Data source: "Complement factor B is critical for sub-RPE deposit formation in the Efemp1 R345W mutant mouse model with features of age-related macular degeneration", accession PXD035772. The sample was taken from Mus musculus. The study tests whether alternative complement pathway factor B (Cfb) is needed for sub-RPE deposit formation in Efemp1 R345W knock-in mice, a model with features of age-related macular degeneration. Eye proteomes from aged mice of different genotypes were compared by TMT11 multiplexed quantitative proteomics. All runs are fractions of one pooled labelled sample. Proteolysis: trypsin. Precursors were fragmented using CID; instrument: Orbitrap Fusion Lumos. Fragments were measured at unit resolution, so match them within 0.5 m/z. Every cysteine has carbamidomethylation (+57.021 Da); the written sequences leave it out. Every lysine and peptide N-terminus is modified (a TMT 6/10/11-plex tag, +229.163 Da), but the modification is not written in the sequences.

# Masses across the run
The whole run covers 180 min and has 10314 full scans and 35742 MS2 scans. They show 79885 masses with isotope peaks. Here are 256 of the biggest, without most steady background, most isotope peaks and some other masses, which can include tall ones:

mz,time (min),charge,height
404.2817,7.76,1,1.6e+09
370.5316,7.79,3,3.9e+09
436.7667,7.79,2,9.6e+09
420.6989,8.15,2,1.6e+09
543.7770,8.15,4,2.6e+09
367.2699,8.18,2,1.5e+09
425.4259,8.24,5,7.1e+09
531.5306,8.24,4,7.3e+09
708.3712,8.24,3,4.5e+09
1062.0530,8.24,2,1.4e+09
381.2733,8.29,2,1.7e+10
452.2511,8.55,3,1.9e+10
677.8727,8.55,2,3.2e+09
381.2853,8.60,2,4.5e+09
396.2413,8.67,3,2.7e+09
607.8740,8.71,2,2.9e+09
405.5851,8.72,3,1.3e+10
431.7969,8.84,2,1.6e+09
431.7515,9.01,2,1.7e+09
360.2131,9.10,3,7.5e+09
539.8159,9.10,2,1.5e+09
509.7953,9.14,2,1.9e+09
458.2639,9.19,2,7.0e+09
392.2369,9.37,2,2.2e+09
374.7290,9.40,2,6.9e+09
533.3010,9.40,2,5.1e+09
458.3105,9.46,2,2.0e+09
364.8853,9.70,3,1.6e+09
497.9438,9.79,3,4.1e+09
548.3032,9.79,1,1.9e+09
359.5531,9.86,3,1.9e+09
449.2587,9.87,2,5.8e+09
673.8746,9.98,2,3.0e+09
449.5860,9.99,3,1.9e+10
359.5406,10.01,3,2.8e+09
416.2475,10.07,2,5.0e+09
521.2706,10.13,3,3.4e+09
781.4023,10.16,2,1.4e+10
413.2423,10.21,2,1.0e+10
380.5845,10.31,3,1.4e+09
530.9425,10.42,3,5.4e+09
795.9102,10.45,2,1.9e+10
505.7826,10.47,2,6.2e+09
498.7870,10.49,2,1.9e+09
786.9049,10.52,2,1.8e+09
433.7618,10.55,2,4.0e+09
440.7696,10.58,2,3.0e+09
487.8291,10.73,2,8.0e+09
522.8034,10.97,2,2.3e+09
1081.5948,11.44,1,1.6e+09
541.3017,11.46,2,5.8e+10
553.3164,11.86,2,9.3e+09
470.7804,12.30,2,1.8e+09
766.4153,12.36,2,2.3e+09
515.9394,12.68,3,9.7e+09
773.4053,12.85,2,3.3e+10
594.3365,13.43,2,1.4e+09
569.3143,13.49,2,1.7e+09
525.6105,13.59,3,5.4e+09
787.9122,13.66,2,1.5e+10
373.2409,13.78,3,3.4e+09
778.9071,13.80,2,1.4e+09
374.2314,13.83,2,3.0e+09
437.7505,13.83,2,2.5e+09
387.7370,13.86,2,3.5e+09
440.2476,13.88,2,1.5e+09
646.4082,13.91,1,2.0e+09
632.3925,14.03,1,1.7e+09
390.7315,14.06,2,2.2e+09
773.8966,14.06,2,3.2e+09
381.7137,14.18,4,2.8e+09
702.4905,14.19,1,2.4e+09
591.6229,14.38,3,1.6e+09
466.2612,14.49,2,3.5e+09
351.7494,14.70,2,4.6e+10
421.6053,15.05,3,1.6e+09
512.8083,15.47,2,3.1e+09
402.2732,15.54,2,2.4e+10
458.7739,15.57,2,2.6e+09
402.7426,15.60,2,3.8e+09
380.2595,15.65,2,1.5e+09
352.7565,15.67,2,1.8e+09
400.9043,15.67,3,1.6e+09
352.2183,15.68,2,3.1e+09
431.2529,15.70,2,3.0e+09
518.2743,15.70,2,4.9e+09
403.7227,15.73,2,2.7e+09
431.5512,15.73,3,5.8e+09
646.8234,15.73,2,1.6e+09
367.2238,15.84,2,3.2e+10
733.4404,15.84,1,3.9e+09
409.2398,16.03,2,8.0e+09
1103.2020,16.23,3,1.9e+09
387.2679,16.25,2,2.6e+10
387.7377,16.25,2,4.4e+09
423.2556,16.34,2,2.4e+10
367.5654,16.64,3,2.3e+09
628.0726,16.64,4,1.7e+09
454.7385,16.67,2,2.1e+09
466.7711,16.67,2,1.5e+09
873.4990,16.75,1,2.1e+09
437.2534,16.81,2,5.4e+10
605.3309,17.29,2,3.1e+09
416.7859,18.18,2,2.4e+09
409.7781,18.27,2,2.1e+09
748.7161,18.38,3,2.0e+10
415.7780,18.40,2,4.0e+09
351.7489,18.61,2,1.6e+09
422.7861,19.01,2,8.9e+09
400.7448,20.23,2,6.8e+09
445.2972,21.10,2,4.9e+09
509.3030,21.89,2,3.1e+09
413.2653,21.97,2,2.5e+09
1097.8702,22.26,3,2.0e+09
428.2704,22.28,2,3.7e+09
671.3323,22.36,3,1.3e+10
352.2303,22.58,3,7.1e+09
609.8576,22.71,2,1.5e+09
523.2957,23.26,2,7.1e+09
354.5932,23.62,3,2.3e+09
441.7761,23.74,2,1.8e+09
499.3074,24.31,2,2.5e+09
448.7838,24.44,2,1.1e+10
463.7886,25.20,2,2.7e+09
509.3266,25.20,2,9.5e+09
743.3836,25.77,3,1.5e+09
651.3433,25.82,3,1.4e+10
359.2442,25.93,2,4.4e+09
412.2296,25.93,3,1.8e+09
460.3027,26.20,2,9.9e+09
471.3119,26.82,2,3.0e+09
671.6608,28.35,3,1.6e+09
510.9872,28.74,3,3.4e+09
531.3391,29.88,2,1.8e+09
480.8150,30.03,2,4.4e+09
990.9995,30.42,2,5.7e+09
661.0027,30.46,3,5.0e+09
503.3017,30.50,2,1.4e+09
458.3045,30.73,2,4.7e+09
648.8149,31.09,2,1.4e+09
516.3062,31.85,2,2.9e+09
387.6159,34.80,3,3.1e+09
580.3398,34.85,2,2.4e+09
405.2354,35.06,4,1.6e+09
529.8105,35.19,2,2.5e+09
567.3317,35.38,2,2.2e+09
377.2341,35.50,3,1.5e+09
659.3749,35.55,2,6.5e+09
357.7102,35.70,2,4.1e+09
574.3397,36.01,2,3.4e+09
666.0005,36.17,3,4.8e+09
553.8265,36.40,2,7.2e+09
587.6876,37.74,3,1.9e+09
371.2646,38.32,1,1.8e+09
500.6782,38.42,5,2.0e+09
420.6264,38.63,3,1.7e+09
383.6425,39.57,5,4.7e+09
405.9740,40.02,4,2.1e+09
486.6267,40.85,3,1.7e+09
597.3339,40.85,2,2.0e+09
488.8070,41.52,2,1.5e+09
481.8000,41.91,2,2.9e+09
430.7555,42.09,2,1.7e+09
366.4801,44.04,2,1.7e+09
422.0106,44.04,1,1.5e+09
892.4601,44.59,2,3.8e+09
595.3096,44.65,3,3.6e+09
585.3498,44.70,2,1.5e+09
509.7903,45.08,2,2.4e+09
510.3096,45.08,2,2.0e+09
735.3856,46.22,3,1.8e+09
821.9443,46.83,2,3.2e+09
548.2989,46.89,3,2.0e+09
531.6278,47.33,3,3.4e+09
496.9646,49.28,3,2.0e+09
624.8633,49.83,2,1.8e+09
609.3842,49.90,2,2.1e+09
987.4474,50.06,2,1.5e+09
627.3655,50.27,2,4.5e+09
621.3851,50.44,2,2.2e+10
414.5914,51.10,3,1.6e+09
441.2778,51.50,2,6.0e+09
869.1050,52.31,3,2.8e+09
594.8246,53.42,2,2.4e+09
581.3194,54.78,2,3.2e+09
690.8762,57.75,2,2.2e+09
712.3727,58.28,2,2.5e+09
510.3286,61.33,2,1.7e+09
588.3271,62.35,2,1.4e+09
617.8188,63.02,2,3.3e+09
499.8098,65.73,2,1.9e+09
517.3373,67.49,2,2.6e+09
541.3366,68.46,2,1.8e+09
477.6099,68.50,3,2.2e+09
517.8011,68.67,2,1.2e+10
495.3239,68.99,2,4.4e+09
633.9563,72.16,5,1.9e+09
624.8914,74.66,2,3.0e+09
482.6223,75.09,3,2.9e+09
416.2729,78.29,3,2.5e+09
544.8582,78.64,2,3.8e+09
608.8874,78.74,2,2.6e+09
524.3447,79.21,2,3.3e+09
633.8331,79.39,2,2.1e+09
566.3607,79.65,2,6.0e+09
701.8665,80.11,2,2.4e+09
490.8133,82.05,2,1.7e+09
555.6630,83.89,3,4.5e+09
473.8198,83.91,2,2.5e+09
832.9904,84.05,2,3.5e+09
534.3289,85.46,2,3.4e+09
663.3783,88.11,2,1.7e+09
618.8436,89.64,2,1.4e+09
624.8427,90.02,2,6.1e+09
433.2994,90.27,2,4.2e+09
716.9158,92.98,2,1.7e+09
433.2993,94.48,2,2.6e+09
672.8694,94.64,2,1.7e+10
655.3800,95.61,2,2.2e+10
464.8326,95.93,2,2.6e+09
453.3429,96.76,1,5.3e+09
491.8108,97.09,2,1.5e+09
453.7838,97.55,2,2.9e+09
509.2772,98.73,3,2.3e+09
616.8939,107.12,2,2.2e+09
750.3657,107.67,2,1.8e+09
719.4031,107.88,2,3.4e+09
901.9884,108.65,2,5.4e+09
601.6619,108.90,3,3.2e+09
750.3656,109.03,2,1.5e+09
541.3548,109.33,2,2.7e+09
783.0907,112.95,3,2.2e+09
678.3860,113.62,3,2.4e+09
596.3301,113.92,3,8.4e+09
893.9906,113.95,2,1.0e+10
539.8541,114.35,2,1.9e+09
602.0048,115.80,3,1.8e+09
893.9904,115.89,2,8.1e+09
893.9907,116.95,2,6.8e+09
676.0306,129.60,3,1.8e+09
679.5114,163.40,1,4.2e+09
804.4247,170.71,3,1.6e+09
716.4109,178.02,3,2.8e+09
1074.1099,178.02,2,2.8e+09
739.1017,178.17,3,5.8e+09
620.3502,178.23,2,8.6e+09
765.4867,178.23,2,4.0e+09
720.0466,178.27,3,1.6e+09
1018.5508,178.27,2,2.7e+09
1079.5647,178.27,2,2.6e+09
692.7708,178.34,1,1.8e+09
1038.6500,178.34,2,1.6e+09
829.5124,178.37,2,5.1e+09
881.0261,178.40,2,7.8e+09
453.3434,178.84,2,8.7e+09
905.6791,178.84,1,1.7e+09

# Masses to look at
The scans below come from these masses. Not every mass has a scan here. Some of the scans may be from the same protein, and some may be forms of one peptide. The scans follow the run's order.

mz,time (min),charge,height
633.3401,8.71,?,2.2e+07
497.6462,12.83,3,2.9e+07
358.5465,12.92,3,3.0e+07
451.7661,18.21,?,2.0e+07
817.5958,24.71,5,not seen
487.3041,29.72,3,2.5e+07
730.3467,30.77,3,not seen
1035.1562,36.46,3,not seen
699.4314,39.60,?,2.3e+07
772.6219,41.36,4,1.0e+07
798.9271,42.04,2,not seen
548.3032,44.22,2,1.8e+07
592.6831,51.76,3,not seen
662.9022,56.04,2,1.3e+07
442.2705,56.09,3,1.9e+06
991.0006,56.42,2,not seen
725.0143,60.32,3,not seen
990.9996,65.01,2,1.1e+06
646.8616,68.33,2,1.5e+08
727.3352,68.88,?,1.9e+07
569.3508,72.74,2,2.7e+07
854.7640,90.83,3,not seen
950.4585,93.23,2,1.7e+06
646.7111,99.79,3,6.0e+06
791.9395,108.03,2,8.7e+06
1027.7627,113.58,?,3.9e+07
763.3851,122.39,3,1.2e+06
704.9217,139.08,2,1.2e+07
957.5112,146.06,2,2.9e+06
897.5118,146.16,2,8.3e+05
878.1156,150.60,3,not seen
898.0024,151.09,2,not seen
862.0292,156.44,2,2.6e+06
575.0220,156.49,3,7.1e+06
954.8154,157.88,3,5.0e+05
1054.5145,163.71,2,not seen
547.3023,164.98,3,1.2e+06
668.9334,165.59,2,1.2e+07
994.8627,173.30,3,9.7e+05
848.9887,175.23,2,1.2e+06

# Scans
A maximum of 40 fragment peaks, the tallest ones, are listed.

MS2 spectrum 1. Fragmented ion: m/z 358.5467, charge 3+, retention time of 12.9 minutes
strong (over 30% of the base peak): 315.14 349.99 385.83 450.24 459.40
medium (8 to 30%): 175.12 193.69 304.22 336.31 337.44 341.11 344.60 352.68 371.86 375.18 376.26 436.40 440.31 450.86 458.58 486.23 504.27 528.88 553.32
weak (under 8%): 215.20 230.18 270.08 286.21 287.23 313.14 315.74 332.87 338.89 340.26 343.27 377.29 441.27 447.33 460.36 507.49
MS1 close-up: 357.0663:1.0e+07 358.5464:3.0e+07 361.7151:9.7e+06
Leading candidate: RALEAER - 99%
Protein: S phase cyclin A-associated protein in the ER (Scaper, F8VQ70)
Peaks accounted for: y1 at 175.12, b1++ at 193.69, y2-NH3 at 287.23, y2 at 304.22, y6++ at 344.60, b4++ at 349.99, p-H2O+++ at 352.68, y3 at 375.18, b5++ at 385.83, b2-NH3 at 440.31, b6++ at 450.24, y4-H2O at 486.23, y4 at 504.27, b3-NH3 at 553.32

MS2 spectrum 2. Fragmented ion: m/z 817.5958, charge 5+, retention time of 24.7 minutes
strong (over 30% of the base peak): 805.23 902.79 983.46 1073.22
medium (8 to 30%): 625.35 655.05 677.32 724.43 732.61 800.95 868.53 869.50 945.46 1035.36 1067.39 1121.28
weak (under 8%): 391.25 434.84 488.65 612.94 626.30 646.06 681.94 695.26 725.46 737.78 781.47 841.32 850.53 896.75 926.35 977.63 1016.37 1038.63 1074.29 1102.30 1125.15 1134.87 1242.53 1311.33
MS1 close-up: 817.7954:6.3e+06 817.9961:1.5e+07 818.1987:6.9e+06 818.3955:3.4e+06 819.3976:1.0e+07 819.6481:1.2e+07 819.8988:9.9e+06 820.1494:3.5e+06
Leading candidate: GPP(+15.99)GAVGSP(+15.99)GVNGAP(+15.99)GEAGRDGNP(+15.99)GSDGPP(+15.99)GRDGQP(+15.99)GHK - 25% / GPP(+15.99)GAVGSP(+15.99)GVNGAP(+15.99)GEAGRDGNP(+15.99)GSDGP(+15.99)P(+15.99)GRDGQPGHK - 5%
Protein: Collagen alpha-2(I) chain (Col1a2, Q01149), if the peptide is right
Fragments explained for the first candidate: b5 at 625.35, b5 isotope at 626.30, b13++ at 655.05, b6 at 724.43, b6 isotope at 725.46, y12++ at 732.61, b7 at 781.47, y6 or b8 at 868.53, y25+++ at 902.79, y27+++ at 945.46, y7 at 983.46, y30+++ at 1035.36, b10 at 1038.63, y31+++ or b33+++ at 1073.22, y33+++ at 1121.28, b23++ at 1125.15, b27++ at 1311.33

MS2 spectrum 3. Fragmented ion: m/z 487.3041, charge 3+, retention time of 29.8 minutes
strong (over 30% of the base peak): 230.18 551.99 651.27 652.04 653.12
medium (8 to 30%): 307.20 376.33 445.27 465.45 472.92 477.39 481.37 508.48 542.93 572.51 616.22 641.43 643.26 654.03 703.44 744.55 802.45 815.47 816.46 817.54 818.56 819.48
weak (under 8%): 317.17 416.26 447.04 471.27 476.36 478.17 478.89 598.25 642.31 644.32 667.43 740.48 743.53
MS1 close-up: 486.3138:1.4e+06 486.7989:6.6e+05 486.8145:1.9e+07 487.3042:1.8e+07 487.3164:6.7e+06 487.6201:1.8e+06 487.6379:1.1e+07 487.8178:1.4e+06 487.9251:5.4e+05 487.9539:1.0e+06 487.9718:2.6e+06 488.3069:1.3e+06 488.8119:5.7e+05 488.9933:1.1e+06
Leading candidate: SQPVVSTRK - 99%
Protein: Protein FAM114A2 (Fam114a2, Q8VE88)
Peaks accounted for: y6+++ at 307.20, b1 at 317.17, y1 at 376.33, b2 at 445.27, p-H2O+++ at 481.37, y7++ at 508.48, b8++ at 542.93, y8++ at 572.51, b4 at 641.43, b4 isotope at 642.31, y4-NH3 at 703.44, b5 at 740.48, y5 at 819.48

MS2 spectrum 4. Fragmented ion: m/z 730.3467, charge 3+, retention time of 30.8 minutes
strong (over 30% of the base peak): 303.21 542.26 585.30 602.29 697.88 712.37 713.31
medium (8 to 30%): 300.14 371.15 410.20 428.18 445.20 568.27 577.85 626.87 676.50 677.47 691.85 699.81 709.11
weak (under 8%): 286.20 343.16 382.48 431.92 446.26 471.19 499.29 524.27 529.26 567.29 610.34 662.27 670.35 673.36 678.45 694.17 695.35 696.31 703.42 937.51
Leading candidate: unassigned

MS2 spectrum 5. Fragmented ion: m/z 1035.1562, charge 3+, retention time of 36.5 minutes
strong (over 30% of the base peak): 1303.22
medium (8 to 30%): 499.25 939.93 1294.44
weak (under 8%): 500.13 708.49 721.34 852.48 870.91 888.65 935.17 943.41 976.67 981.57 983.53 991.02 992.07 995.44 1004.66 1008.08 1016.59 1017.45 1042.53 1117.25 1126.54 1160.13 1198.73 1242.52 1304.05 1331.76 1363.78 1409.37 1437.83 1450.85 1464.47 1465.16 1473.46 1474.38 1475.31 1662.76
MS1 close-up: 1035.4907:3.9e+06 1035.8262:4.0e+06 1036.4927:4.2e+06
Leading candidate: GPPGAVGSP(+15.99)GVNGAP(+15.99)GEAGRDGNP(+15.99)GSDGPP(+15.99)GR - 35%
Protein: Collagen alpha-2(I) chain (Col1a2, Q01149), if the peptide is right
Peaks accounted for: y5 at 499.25, y5 isotope at 500.13, b6 at 708.49, y15++ at 721.34, b8 at 852.48, y18++ at 870.91, y20++ at 935.17, y31+++ at 939.93, y21++ at 992.07, b10-H2O at 1004.66, y11 at 1042.53, b23++ at 1117.25, y24++ at 1126.54, y26++ at 1198.73, b27-H2O++ or b27-NH3++ at 1294.44, b27++ at 1303.22, b28++ at 1331.76, b14 at 1363.78, y31++ at 1409.37, b31++ at 1465.16, b17 at 1662.76

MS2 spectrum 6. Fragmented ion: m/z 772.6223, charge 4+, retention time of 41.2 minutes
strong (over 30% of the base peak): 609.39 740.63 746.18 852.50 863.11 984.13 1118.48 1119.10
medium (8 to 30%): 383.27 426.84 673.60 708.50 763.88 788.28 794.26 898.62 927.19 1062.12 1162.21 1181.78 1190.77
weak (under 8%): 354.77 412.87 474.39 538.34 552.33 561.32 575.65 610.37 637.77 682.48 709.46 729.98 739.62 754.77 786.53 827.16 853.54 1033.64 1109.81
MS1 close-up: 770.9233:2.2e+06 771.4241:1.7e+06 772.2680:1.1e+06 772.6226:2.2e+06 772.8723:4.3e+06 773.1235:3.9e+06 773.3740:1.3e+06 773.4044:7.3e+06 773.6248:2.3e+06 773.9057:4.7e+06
Leading candidate: GPPGAVGSP(+15.99)GVNGAPGEAGRDGNP(+15.99)GSDGPP(+15.99)GR - 15% / GPPGAVGSP(+15.99)GVNGAP(+15.99)GEAGRDGNPGSDGPP(+15.99)GR - 10% / GPPGAVGSP(+15.99)GVNGAP(+15.99)GEAGRDGNP(+15.99)GSDGPPGR - 10%
Protein: Collagen alpha-2(I) chain (Col1a2, Q01149), if the peptide is right
Fragments explained for the first candidate: b7++ at 383.27, b8++ at 426.84, b4 at 538.34, b5 at 609.39, b5 isotope at 610.37, b6 at 708.50, b6 isotope at 709.46, y24+++ at 746.18, y26-H2O+++ at 788.28, y26+++ at 794.26, y27+++ at 827.16, b8 at 852.50, b8 isotope at 853.54, y18++ at 863.11, y19++ at 898.62, y20++ at 927.19, y21++ at 984.13, y22++ at 1033.64, y23++ at 1062.12, y24++ at 1118.48, y25++ at 1162.21, y26-H2O++ at 1181.78, y26++ at 1190.77

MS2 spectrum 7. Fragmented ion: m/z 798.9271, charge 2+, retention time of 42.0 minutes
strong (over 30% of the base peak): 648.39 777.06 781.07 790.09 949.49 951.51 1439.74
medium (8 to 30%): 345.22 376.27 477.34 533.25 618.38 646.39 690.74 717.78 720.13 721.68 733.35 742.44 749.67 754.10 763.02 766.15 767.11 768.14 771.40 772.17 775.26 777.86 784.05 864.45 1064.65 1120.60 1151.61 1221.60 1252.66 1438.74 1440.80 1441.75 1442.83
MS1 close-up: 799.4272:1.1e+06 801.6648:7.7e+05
Leading candidate: DTSLSSEGNTK - 99%
Protein: Transcription factor 20 (Tcf20, Q9EPQ8)
Peaks accounted for: b1 at 345.22, y1 at 376.27, y2 at 477.34, b3 at 533.25, a4 at 618.38, b4 at 646.39, y4 at 648.39, b5 at 733.35, p-H2O++ at 790.09, y6 at 864.45, b7 at 949.49, y7 at 951.51, y8 at 1064.65, b9 at 1120.60, y9 at 1151.61, b10 at 1221.60, y10 at 1252.66

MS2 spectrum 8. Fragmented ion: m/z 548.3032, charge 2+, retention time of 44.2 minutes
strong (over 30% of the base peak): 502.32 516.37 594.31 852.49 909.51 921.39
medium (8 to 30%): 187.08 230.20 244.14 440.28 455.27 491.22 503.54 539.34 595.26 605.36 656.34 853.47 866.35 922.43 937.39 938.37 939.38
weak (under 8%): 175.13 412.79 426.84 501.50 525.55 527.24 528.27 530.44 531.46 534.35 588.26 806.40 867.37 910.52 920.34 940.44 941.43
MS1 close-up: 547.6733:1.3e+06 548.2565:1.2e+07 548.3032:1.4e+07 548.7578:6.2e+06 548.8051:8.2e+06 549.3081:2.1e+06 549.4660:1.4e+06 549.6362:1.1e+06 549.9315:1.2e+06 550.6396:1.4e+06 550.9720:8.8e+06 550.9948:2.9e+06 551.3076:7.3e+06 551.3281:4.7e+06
Leading candidate: SGQPGPVGPA - 80%
Protein: Collagen alpha-2(I) chain (Col1a2, Q01149), if the peptide is right
Peaks accounted for: y2 at 187.08, y3 at 244.14, y5 at 440.28, b3 at 502.32, p-H2O++ at 539.34, y7 at 594.31, y7 isotope at 595.26, b5 at 656.34, b7 at 852.49, b7 isotope at 853.47, b8 at 909.51, b8 isotope at 910.52

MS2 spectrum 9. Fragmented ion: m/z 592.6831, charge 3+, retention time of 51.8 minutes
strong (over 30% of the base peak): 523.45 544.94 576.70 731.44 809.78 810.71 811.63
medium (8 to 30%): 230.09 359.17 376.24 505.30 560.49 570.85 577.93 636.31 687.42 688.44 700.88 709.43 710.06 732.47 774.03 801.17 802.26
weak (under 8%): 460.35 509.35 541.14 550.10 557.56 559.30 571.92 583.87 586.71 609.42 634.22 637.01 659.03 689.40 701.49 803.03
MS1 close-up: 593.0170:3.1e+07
Leading candidate: ETVEKPEEK - 99%
Protein: Protein PRRC2C (Prrc2c, Q3TLH4)
Peaks accounted for: b1 at 359.17, y1 at 376.24, b2 at 460.35, y2 at 505.30, b5++ at 523.45, y5++ at 544.94, b3 at 559.30, p-H2O+++ at 586.71, y6++ at 609.42, y3 at 634.22, b7++ at 636.31, y7++ at 659.03, b4 at 688.44, b4 isotope at 689.40, y8++ at 709.43, y4 at 731.44, y4 isotope at 732.47

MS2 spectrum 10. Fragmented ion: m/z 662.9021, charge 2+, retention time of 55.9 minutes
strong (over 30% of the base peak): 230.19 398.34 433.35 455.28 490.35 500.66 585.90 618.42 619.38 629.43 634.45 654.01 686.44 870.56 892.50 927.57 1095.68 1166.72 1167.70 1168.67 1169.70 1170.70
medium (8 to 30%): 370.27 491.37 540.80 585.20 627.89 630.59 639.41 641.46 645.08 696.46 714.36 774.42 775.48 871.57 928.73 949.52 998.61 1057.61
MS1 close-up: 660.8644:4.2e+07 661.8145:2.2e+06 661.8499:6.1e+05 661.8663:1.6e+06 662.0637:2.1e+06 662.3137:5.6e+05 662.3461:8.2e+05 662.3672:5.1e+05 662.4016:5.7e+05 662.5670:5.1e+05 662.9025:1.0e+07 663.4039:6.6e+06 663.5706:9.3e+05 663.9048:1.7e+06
Leading candidate: PAGPSGPVGK - 99%
Protein: Collagen alpha-2(I) chain (Col1a2, Q01149)
Peaks accounted for: a2 at 370.27, b2 at 398.34, y2 at 433.35, b3 at 455.28, y4 at 629.43, b5 at 639.41, p-H2O++ at 654.01, y5 at 686.44, b6 at 696.46, b7-H2O at 775.48, y7 at 870.56, y7 isotope at 871.57, b8 at 892.50, y8 at 927.57, y8 isotope at 928.73, b9 at 949.52, y9 at 998.61

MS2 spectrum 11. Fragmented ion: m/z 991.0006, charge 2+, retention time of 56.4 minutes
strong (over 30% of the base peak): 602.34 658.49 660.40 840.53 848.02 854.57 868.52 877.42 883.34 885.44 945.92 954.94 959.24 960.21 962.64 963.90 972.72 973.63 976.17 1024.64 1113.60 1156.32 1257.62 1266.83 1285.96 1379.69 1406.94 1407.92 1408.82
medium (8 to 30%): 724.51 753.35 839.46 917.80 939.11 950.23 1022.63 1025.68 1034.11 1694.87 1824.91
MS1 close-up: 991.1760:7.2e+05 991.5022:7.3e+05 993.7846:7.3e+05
Leading candidate: GPP(+15.99)GAVGSP(+15.99)GVNGAP(+15.99)GEAGR - 35%
Protein: Collagen alpha-2(I) chain (Col1a2, Q01149), if the peptide is right
Peaks accounted for: y6 at 602.34, b6 at 724.51, a7 at 753.35, a8 at 840.53, y19++ at 848.02, b8 at 868.52, y12 at 1113.60, y14 at 1257.62, b14 at 1379.69, y19 at 1694.87

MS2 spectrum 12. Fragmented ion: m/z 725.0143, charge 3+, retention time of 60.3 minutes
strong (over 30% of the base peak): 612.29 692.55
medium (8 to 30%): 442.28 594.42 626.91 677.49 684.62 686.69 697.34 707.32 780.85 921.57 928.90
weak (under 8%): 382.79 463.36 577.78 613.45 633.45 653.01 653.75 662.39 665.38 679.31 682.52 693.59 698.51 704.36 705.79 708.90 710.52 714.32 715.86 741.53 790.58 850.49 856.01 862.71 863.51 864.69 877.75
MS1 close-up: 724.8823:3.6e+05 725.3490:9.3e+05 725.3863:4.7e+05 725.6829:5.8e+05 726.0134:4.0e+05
Leading candidate: RHS(+79.97)GDFGADAQGAMSK - 90%
Protein: Myoglobin (Mb, P04247)
Peaks accounted for: b5-H3PO4++ at 382.79, b10+++ at 442.28, y2 at 463.36, b9-H3PO4++ at 577.78, y3 at 594.42, b9++ at 626.91, y4 at 665.38, b11-H3PO4++ at 677.49, p-H3PO4+++ at 692.55, b13-H3PO4++ at 741.53, b13++ at 790.58, b14++ at 856.01, y7 at 921.57

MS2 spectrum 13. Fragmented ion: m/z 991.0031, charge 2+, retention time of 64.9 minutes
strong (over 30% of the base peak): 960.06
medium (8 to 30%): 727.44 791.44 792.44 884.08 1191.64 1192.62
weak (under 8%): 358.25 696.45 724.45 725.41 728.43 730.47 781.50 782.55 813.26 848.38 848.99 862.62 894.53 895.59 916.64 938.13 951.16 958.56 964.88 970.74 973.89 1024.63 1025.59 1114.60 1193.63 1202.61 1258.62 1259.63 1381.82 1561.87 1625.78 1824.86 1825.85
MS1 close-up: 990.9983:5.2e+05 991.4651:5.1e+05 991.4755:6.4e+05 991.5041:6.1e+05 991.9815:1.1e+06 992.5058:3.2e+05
Leading candidate: GPP(+15.99)GAVGSP(+15.99)GVNGAP(+15.99)GEAGR - 25% / GP(+15.99)PGAVGSP(+15.99)GVNGAP(+15.99)GEAGR - 10%
Protein: Collagen alpha-2(I) chain (Col1a2, Q01149), if the peptide is right
Fragments explained for the first candidate: b6 at 724.45, y8 at 730.47, b7 at 781.50

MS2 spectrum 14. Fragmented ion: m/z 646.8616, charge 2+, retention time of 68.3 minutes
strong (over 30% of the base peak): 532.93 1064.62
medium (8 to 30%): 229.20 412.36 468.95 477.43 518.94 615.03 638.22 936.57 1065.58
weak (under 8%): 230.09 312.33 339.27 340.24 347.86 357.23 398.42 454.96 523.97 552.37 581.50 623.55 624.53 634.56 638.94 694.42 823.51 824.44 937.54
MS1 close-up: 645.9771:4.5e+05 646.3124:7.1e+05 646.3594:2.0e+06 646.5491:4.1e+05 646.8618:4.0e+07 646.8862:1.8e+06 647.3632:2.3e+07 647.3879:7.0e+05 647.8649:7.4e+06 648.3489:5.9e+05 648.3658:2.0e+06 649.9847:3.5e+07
Leading candidate: GQHAAEIQPL - 99%
Protein: Myoglobin (Mb, P04247)
Peaks accounted for: y2 at 229.20, y3-H2O at 339.27, b5++ at 347.86, y3 at 357.23, b6++ at 412.36, b7++ at 468.95, b8++ at 532.93, b3 at 552.37, b4 at 623.55, b4 isotope at 624.53, p-H2O++ at 638.22, b5 at 694.42, b6 at 823.51, b6 isotope at 824.44, b7 at 936.57, b7 isotope at 937.54, b8 at 1064.62, b8 isotope at 1065.58

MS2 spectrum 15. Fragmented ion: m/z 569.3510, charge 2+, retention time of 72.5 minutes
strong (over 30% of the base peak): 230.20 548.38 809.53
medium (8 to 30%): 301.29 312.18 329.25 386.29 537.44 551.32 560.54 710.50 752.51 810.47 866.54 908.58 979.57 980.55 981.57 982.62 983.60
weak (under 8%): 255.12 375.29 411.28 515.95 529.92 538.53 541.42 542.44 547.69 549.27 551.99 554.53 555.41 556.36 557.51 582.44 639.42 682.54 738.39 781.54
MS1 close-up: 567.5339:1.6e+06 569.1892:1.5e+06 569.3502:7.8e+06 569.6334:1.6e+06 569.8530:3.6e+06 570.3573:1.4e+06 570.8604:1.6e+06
Leading candidate: VGPVGAVGPR - 99%
Protein: Collagen alpha-2(I) chain (Col1a2, Q01149)
Peaks accounted for: y2-NH3 at 255.12, a1 at 301.29, y3-NH3 at 312.18, y3 or b1 at 329.25, b2 at 386.29, y4-NH3 at 411.28, a4 at 554.53, y6 at 556.36, p-H2O++ at 560.54, b4 at 582.44, b5 at 639.42, a6 at 682.54, b6 at 710.50, y8 at 752.51, a7 at 781.54, y9 at 809.53, y9 isotope at 810.47, b8 at 866.54

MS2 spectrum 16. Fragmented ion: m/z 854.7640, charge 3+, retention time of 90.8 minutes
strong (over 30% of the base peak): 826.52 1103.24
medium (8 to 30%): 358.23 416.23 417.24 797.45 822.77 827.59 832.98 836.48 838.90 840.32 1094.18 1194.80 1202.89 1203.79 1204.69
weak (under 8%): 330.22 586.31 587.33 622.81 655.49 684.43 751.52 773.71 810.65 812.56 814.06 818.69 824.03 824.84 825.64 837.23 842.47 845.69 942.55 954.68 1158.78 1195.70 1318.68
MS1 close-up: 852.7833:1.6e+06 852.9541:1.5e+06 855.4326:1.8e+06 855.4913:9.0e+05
Leading candidate: QPTVTSVCSESAQELAEGQRR - 90%
Protein: PDZ and LIM domain protein 5 (Pdlim5, Q8CI51)
Peaks accounted for: a1 at 330.22, b1 at 358.23, y11++ at 622.81, b4 at 655.49, y7-NH3 at 812.56, b6-NH3 at 826.52, b6-NH3 isotope at 827.59, b7 at 942.55, y17++ at 954.68, y20-H2O++ at 1094.18, y20++ at 1103.24, b20++ at 1194.80, b10 at 1318.68

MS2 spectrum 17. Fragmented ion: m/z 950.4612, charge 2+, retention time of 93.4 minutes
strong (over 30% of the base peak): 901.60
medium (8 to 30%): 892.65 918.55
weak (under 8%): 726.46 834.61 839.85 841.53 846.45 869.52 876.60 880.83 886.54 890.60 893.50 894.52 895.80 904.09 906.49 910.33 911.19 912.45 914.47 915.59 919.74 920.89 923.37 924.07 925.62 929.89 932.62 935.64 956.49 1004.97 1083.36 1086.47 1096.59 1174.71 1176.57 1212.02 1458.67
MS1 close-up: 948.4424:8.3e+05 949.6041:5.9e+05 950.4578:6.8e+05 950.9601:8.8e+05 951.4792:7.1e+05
Leading candidate: NPLGDDDAS(+79.97)ATASK - 30% / NPLGDDDASATAS(+79.97)K - 10%
Protein: Rhodopsin (Rho, P15409), if the peptide is right
Fragments explained for the first candidate: b5 at 726.46, b6 at 841.53, y7-H3PO4 at 846.45, p-H3PO4++ at 901.60, b9-H3PO4 at 1096.59

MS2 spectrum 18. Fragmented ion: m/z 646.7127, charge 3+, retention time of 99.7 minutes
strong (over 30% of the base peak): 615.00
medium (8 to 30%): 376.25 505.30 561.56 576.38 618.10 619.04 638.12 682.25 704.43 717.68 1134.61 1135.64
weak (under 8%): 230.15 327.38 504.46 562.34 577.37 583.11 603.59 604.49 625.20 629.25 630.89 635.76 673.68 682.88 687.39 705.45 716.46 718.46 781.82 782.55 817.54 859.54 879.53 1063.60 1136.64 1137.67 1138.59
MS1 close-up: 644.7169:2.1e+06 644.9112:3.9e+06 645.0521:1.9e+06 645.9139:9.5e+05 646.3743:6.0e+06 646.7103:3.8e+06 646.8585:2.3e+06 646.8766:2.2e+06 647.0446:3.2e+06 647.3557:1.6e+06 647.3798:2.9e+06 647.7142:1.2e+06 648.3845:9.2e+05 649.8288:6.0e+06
Leading candidate: SHAQLLQNIQAEK - 90%
Protein: Isoform 5 of Dystonin (Dst, Q91ZU6-5)
Peaks accounted for: b4++ at 327.38, y1 at 376.25, b7++ at 504.46, y2 at 505.30, b8++ at 561.56, y3 at 576.38, y3 isotope at 577.37, b9++ at 618.10, b10++ at 682.25, y4-NH3 at 687.39, y4 at 704.43, y4 isotope at 705.45, b11++ at 717.68, y5 at 817.54, b6 at 879.53

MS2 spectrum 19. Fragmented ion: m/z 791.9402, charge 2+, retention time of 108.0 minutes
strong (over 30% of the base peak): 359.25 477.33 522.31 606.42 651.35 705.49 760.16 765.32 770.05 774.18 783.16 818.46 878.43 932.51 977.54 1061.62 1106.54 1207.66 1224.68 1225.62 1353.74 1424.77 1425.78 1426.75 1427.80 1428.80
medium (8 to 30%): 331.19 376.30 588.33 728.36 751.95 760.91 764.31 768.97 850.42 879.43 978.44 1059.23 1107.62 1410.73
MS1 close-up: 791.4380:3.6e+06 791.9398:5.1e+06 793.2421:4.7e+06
Leading candidate: EYENLVETK - 99%
Protein: S phase cyclin A-associated protein in the ER (Scaper, F8VQ70)
Peaks accounted for: a1 at 331.19, b1 at 359.25, y1 at 376.30, y2 at 477.33, b2 at 522.31, y3-H2O at 588.33, y3 at 606.42, b3 at 651.35, y4 at 705.49, b4 at 765.32, p-H2O++ at 783.16, y5 at 818.46, a5 at 850.42, b5 at 878.43, b5 isotope at 879.43, y6 at 932.51, b6 at 977.54, b6 isotope at 978.44, y7 at 1061.62, b7 at 1106.54, b7 isotope at 1107.62, b8 at 1207.66, y8 at 1224.68, y8 isotope at 1225.62

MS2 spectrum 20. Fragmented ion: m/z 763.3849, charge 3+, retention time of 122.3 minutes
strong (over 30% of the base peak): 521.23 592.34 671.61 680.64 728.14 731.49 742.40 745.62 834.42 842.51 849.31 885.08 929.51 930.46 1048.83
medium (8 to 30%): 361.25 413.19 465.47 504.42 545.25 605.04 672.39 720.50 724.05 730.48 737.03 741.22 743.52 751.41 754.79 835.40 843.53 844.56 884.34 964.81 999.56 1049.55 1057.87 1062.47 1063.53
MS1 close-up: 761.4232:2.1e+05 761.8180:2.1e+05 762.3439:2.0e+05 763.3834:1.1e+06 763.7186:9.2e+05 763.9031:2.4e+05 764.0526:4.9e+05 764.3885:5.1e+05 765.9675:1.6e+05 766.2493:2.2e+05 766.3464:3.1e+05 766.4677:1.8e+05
Leading candidate: SVEPEASPSLDLNQACSVR - 99%
Protein: Isoform 5 of Dystonin (Dst, Q91ZU6-5)
Peaks accounted for: y3 at 361.25, b7++ or y8-H2O++ at 465.47, y4 at 521.23, b3 at 545.25, y5 at 592.34, b10-H2O++ at 605.04, b11++ at 671.61, y12++ at 680.64, y6 at 720.50, y13++ at 724.05, b12++ at 728.14, y7 at 834.42, y7 isotope at 835.40, b6 at 842.51, b6 isotope at 843.53, b14++ at 849.31, b15++ at 884.34, b7 at 929.51, b7 isotope at 930.46, b16++ at 964.81, b18-H2O++ at 1048.83, b18++ at 1057.87, y9 at 1062.47

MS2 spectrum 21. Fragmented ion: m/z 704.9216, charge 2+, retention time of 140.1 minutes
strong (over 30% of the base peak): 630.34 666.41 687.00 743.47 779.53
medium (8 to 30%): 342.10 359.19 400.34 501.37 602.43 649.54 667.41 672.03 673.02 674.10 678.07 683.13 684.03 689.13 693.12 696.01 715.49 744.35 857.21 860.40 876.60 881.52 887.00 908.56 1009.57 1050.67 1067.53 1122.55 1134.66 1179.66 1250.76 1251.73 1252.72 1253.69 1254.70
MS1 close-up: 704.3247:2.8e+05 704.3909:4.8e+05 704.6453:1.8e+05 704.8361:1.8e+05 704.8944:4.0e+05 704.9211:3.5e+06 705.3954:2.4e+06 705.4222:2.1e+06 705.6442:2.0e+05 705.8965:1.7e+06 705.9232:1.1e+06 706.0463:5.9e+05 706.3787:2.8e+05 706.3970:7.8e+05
Leading candidate: GLTEIPPIPSR - 99%
Protein: Keratocan (Kera, O35367)
Peaks accounted for: y3-NH3 at 342.10, y3 at 359.19, b2 at 400.34, b3 at 501.37, a4 at 602.43, b4 at 630.34, y6 at 666.41, y6 isotope at 667.41, p-H2O++ at 696.01, a5 at 715.49, b5 at 743.47, b5 isotope at 744.35, y7 at 779.53, y8 at 908.56, y9 at 1009.57, b8 at 1050.67, y10 at 1122.55

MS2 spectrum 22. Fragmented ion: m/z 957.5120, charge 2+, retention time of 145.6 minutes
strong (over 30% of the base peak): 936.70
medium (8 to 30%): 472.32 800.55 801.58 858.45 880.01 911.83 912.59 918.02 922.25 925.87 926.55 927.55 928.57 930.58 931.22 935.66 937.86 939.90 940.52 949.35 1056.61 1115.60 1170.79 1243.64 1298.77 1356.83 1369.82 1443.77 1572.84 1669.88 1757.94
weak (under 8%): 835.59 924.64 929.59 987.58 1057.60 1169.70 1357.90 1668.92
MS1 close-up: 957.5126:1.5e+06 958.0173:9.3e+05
Leading candidate: LESLQQQLQAANDAR - 90%
Protein: Nuclear mitotic apparatus protein 1 (Numa1, E9Q7G0)
Peaks accounted for: b2 at 472.32, b5 at 800.55, y8 at 858.45, b6 at 928.57, p-NH3++ at 949.35, b7 at 1056.61, b8 at 1169.70, b13 at 1668.92

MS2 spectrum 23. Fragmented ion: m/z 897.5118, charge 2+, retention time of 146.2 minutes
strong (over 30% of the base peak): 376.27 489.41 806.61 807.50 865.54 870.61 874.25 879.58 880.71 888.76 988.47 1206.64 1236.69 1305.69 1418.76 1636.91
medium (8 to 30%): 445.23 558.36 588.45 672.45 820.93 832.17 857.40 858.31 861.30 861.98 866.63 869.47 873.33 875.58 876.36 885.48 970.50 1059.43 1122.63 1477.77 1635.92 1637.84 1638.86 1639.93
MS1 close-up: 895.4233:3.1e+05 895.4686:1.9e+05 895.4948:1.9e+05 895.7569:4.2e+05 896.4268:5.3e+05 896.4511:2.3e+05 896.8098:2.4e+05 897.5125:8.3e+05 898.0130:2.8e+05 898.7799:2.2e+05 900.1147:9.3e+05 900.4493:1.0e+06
Leading candidate: SGALNSNDAFVLK - 99%
Protein: Gelsolin (Gsn, P13020)
Peaks accounted for: y1 at 376.27, b3 at 445.23, y2 at 489.41, b4 at 558.36, y3 at 588.45, b5 at 672.45, y5 at 806.61, y5 isotope at 807.50, b7 at 873.33, p-H2O++ at 888.76, b8-H2O at 970.50, b8 at 988.47, b9 at 1059.43, y8 at 1122.63, b10 at 1206.64, y9 at 1236.69, b11 at 1305.69, b12 at 1418.76, y12 at 1477.77

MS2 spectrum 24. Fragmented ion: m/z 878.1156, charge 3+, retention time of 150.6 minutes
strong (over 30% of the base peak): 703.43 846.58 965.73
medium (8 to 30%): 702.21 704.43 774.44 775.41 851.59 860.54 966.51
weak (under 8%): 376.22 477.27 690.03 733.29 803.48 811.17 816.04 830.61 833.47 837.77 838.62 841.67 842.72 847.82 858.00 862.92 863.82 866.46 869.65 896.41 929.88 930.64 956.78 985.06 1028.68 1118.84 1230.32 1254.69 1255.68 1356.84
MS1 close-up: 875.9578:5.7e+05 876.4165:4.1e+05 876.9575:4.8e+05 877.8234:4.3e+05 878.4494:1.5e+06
Leading candidate: FDQLYGSTITSCQQAPETK - 90%
Protein: Teneurin-4 (Tenm4, Q3UHK6)
Peaks accounted for: y1 at 376.22, y2 at 477.27, y10++ at 690.03, y4 at 703.43, y4 isotope at 704.43, b4 at 733.29, y5 at 774.44, b5 at 896.41, b14++ at 929.88, b15++ at 965.73, b9 at 1254.69

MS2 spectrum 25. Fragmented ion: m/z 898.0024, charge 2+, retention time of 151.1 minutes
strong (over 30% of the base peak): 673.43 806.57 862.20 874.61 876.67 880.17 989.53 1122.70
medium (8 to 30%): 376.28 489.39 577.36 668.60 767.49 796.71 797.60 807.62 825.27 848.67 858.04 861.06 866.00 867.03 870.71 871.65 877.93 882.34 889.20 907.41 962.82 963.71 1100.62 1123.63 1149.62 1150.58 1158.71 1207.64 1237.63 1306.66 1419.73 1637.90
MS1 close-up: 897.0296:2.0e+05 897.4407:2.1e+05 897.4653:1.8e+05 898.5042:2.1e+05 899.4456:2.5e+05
Against scan 23, the neutral mass is about 0.98 Da heavier. The peaks in common include that scan's y1, y2, y5 and y8.
Leading candidate: SGALN(+0.98)SNDAFVLK - 95%
Protein: Gelsolin (Gsn, P13020)
Peaks accounted for: y1 at 376.28, y2 at 489.39, b5 at 673.43, y5 at 806.57, y5 isotope at 807.62, b7 at 874.61, p-H2O++ at 889.20, b8 at 989.53, y8 at 1122.70, y8 isotope at 1123.63, b10 at 1207.64, y9 at 1237.63, b11 at 1306.66, b12 at 1419.73

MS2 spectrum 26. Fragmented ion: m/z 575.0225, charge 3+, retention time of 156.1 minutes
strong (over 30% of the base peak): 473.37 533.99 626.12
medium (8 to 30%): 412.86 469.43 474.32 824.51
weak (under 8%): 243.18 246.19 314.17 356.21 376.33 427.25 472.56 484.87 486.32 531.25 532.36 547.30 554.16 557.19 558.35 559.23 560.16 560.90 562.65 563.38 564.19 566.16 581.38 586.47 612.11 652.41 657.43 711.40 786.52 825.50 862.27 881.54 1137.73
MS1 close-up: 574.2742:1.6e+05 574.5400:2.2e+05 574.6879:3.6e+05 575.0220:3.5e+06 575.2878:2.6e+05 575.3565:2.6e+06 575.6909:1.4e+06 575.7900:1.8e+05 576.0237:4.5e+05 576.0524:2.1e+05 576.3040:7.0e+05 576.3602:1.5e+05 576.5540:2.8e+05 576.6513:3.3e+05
Leading candidate: GAQPQILEAIPK - 99%
Protein: Glutamate-rich protein 5 (Erich5, Q8K0S2)
Peaks accounted for: y1 at 376.33, b6++ at 412.86, b7++ at 469.43, y2 at 473.37, y2 isotope at 474.32, b3 at 486.32, b8++ at 533.99, y3 at 586.47, b10++ at 626.12, y4 at 657.43, b5 at 711.40, b6 at 824.51, b6 isotope at 825.50, b9 at 1137.73

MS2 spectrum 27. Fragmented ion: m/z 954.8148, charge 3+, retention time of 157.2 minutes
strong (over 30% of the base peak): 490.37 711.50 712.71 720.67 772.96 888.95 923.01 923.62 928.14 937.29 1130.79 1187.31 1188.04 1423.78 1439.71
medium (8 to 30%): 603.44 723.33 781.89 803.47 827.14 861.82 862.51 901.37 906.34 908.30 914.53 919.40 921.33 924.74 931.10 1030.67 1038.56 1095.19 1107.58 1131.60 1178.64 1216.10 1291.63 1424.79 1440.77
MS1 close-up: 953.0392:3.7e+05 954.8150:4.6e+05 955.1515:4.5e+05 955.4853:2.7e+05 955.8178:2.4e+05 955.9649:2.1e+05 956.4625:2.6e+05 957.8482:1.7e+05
Leading candidate: SQHVQVEEGSEPDAFW(+3.99)EALGGK - 30%
Protein: Gelsolin (Gsn, P13020), if the peptide is right
Peaks accounted for: y3 at 490.37, y4 at 603.44, b11-H2O++ at 711.50, y11++ at 712.71, b11++ at 720.67, y6 at 803.47, b14++ at 861.82, b16++ at 1030.67, b17++ at 1095.19, b18++ at 1130.79, b19++ at 1187.31, y11 at 1423.78, y11 isotope at 1424.79, b11 at 1439.71, b11 isotope at 1440.77

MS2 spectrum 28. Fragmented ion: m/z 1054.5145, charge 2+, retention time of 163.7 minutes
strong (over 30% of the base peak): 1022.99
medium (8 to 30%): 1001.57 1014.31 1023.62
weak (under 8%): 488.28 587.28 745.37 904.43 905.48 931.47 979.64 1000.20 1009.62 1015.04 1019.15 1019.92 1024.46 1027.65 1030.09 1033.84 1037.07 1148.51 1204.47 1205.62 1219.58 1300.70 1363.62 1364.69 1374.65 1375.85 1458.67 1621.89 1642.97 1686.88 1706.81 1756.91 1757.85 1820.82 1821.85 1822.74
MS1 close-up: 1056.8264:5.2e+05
Leading candidate: EEVM(+15.99)GLCIGELNDDIR - 90%
Protein: Lys-63-specific deubiquitinase BRCC36 (Brcc3, P46737)
Peaks accounted for: b2 at 488.28, b3 at 587.28, y6 at 745.37, b6 at 904.43, y8 at 931.47, b10 at 1363.62, b10 isotope at 1364.69, b11-H2O at 1458.67, b14 at 1820.82

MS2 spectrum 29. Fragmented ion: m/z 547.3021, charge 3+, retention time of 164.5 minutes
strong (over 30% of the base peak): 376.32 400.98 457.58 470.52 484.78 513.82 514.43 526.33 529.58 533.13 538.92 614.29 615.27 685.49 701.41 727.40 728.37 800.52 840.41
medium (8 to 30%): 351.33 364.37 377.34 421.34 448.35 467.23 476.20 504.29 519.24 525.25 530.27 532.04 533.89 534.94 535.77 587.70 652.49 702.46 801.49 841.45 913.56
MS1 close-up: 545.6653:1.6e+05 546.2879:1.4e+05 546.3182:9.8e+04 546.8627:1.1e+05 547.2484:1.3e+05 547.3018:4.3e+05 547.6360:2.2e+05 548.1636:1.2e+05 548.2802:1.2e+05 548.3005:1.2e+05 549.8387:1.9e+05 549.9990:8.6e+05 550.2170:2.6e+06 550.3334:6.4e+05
Leading candidate: TLQEVLIM(+15.99)EYR - 99%
Protein: 3-hydroxyisobutyryl-CoA hydrolase, mitochondrial (Hibch, Q8QZS1)
Peaks accounted for: y5++ at 364.37, b5++ at 400.98, b6-H2O++ at 448.35, b6++ at 457.58, y3 at 467.23, y7++ at 470.52, b7++ at 513.82, y8++ at 534.94, b8++ at 587.70, y4 at 614.29, b4 at 701.41, y5 at 727.40, y5 isotope at 728.37, b5 at 800.52, b5 isotope at 801.49, y6 at 840.41, b6 at 913.56

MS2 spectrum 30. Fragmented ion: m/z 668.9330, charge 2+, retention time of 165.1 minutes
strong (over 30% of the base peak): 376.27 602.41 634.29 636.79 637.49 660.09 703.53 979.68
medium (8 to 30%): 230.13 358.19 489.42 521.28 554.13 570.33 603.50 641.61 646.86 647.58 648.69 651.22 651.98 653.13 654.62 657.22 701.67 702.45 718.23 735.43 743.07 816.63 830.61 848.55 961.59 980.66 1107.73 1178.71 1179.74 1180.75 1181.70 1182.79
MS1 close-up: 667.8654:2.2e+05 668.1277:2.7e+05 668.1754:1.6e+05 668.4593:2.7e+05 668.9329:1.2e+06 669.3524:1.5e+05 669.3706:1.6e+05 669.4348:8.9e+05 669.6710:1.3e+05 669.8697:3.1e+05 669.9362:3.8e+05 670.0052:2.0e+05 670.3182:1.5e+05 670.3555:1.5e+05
Leading candidate: QYLTLLK - 99%
Protein: Fibrinogen beta chain (Fgb, Q8K0E8)
Peaks accounted for: b1 at 358.19, y1 at 376.27, y2 at 489.42, b2 at 521.28, y3 at 602.41, y3 isotope at 603.50, b3 at 634.29, p-H2O++ at 660.09, y4 at 703.53, b4 at 735.43, y5 at 816.63, b5 at 848.55, b6 at 961.59, y6 at 979.68, y6 isotope at 980.66

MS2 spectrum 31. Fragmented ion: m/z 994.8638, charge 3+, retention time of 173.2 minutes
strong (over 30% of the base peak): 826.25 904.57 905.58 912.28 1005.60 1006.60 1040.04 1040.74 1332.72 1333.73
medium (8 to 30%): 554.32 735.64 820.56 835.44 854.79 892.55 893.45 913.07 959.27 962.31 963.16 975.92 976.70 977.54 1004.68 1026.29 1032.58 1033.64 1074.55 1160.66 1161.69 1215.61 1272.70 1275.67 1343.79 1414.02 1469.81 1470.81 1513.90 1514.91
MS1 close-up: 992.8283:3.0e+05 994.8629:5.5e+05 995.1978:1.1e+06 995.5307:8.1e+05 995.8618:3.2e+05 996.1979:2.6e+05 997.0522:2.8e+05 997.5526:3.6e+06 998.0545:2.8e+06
Leading candidate: GYSGLQGLPGLAGLHGDQGAPGPVGPAGPR - 90%
Protein: Collagen alpha-2(I) chain (Col1a2, Q01149)
Peaks accounted for: y6 at 554.32, y16++ at 735.64, y18++ at 820.56, b15++ at 826.25, b6 at 835.44, b16++ at 854.79, b7 at 892.55, b7 isotope at 893.45, y10 at 904.57, y10 isotope at 905.58, b17++ at 912.28, b18++ at 975.92, b19++ at 1004.68, b8 at 1005.60, b8 isotope at 1006.60, y12 at 1032.58, y12 isotope at 1033.64, b20++ at 1040.04, y24++ at 1074.55, y13 at 1160.66, y13 isotope at 1161.69, b11 at 1272.70, y14 at 1275.67, y15 at 1332.72, y15 isotope at 1333.73, b12 at 1343.79, y16 at 1469.81, y16 isotope at 1470.81, b14 at 1513.90, b14 isotope at 1514.91

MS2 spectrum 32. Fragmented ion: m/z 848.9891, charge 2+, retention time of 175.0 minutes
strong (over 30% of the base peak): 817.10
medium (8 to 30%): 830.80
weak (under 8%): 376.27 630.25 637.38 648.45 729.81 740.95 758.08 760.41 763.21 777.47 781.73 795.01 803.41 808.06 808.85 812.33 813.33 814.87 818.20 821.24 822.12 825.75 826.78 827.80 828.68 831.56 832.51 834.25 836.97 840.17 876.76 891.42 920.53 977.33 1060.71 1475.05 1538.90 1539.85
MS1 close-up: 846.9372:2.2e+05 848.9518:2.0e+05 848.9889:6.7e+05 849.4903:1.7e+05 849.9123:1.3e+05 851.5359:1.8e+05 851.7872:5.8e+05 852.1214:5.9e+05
Leading candidate: VETAM(+15.99)GLLNFK - 55%
Protein: Citramalyl-CoA lyase, mitochondrial (Clybl, Q8R4N0), if the peptide is right
Peaks accounted for: y1 at 376.27, y3 at 637.38, b5 at 777.47, b6 at 834.25, p-H2O++ at 840.17, y6 at 920.53, b8 at 1060.71

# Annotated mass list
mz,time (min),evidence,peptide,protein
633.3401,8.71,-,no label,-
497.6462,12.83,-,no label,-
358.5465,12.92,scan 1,RALEAER,Scaper
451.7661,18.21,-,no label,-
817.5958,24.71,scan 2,GPP(+15.99)GAVGSP(+15.99)GVNGAP(+15.99)GEAGRDGNP(+15.99)GSDGPP(+15.99)GRDGQP(+15.99)GHK (only a guess),"Col1a2, if the peptide is right"
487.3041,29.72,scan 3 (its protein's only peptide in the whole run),SQPVVSTRK,Fam114a2 (rests on one peptide)
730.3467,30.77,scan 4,no label,-
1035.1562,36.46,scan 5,GPPGAVGSP(+15.99)GVNGAP(+15.99)GEAGRDGNP(+15.99)GSDGPP(+15.99)GR (only a guess),"Col1a2, if the peptide is right"
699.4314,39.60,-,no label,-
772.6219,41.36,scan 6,GPPGAVGSP(+15.99)GVNGAPGEAGRDGNP(+15.99)GSDGPP(+15.99)GR (only a guess),"Col1a2, if the peptide is right"
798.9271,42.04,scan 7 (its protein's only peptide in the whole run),DTSLSSEGNTK,Tcf20 (rests on one peptide)
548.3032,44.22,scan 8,SGQPGPVGPA (uncertain),"Col1a2, if the peptide is right"
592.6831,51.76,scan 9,ETVEKPEEK,Prrc2c
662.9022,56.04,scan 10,PAGPSGPVGK,Col1a2
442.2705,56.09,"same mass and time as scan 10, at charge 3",PAGPSGPVGK,Col1a2
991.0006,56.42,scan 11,GPP(+15.99)GAVGSP(+15.99)GVNGAP(+15.99)GEAGR (only a guess),"Col1a2, if the peptide is right"
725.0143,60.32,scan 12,RHS(+79.97)GDFGADAQGAMSK,Mb
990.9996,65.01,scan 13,GPP(+15.99)GAVGSP(+15.99)GVNGAP(+15.99)GEAGR (only a guess),"Col1a2, if the peptide is right"
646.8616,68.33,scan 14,GQHAAEIQPL,Mb
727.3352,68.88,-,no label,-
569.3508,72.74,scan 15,VGPVGAVGPR,Col1a2
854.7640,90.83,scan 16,QPTVTSVCSESAQELAEGQRR,Pdlim5
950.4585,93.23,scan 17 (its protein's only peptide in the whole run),NPLGDDDAS(+79.97)ATASK (only a guess),"Rho, if the peptide is right (rests on one peptide)"
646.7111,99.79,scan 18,SHAQLLQNIQAEK,Dst
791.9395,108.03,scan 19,EYENLVETK,Scaper
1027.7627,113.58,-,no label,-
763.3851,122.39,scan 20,SVEPEASPSLDLNQACSVR,Dst
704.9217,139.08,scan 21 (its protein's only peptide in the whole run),GLTEIPPIPSR,Kera (rests on one peptide)
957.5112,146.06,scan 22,LESLQQQLQAANDAR,Numa1
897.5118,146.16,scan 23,SGALNSNDAFVLK,Gsn
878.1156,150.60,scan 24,FDQLYGSTITSCQQAPETK,Tenm4
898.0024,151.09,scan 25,SGALN(+0.98)SNDAFVLK,Gsn
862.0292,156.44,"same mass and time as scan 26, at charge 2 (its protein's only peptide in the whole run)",GAQPQILEAIPK,Erich5 (rests on one peptide)
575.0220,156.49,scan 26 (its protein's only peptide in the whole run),GAQPQILEAIPK,Erich5 (rests on one peptide)
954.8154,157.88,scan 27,SQHVQVEEGSEPDAFW(+3.99)EALGGK (only a guess),"Gsn, if the peptide is right"
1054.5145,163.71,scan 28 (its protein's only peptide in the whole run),EEVM(+15.99)GLCIGELNDDIR,Brcc3 (rests on one peptide)
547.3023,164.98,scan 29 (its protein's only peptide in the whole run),TLQEVLIM(+15.99)EYR,Hibch (rests on one peptide)
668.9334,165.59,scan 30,QYLTLLK,Fgb
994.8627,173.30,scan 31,GYSGLQGLPGLAGLHGDQGAPGPVGPAGPR,Col1a2
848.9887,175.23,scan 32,VETAM(+15.99)GLLNFK (uncertain),"Clybl, if the peptide is right"

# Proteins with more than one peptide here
- Scans 1 and 19: 2 peptides of S phase cyclin A-associated protein in the ER (Scaper, F8VQ70). These scans cover residues 677-683 and 884-892 of its 1398 residues.
- Scans 10, 15 and 31: 3 peptides of Collagen alpha-2(I) chain (Col1a2, Q01149). These scans cover residues 993-1002, 1030-1059 and 1061-1070 of its 1372 residues. Scans 2, 5, 6, 8, 11 and 13 may belong here too.
- Scans 12 and 14: 2 peptides of Myoglobin (Mb, P04247). These scans cover residues 81-90 and 119-134 of its 154 residues.
- Scans 18 and 20: 2 peptides of Isoform 5 of Dystonin (Dst, Q91ZU6-5). These scans cover residues 1527-1539 and 2054-2072 of its 2639 residues.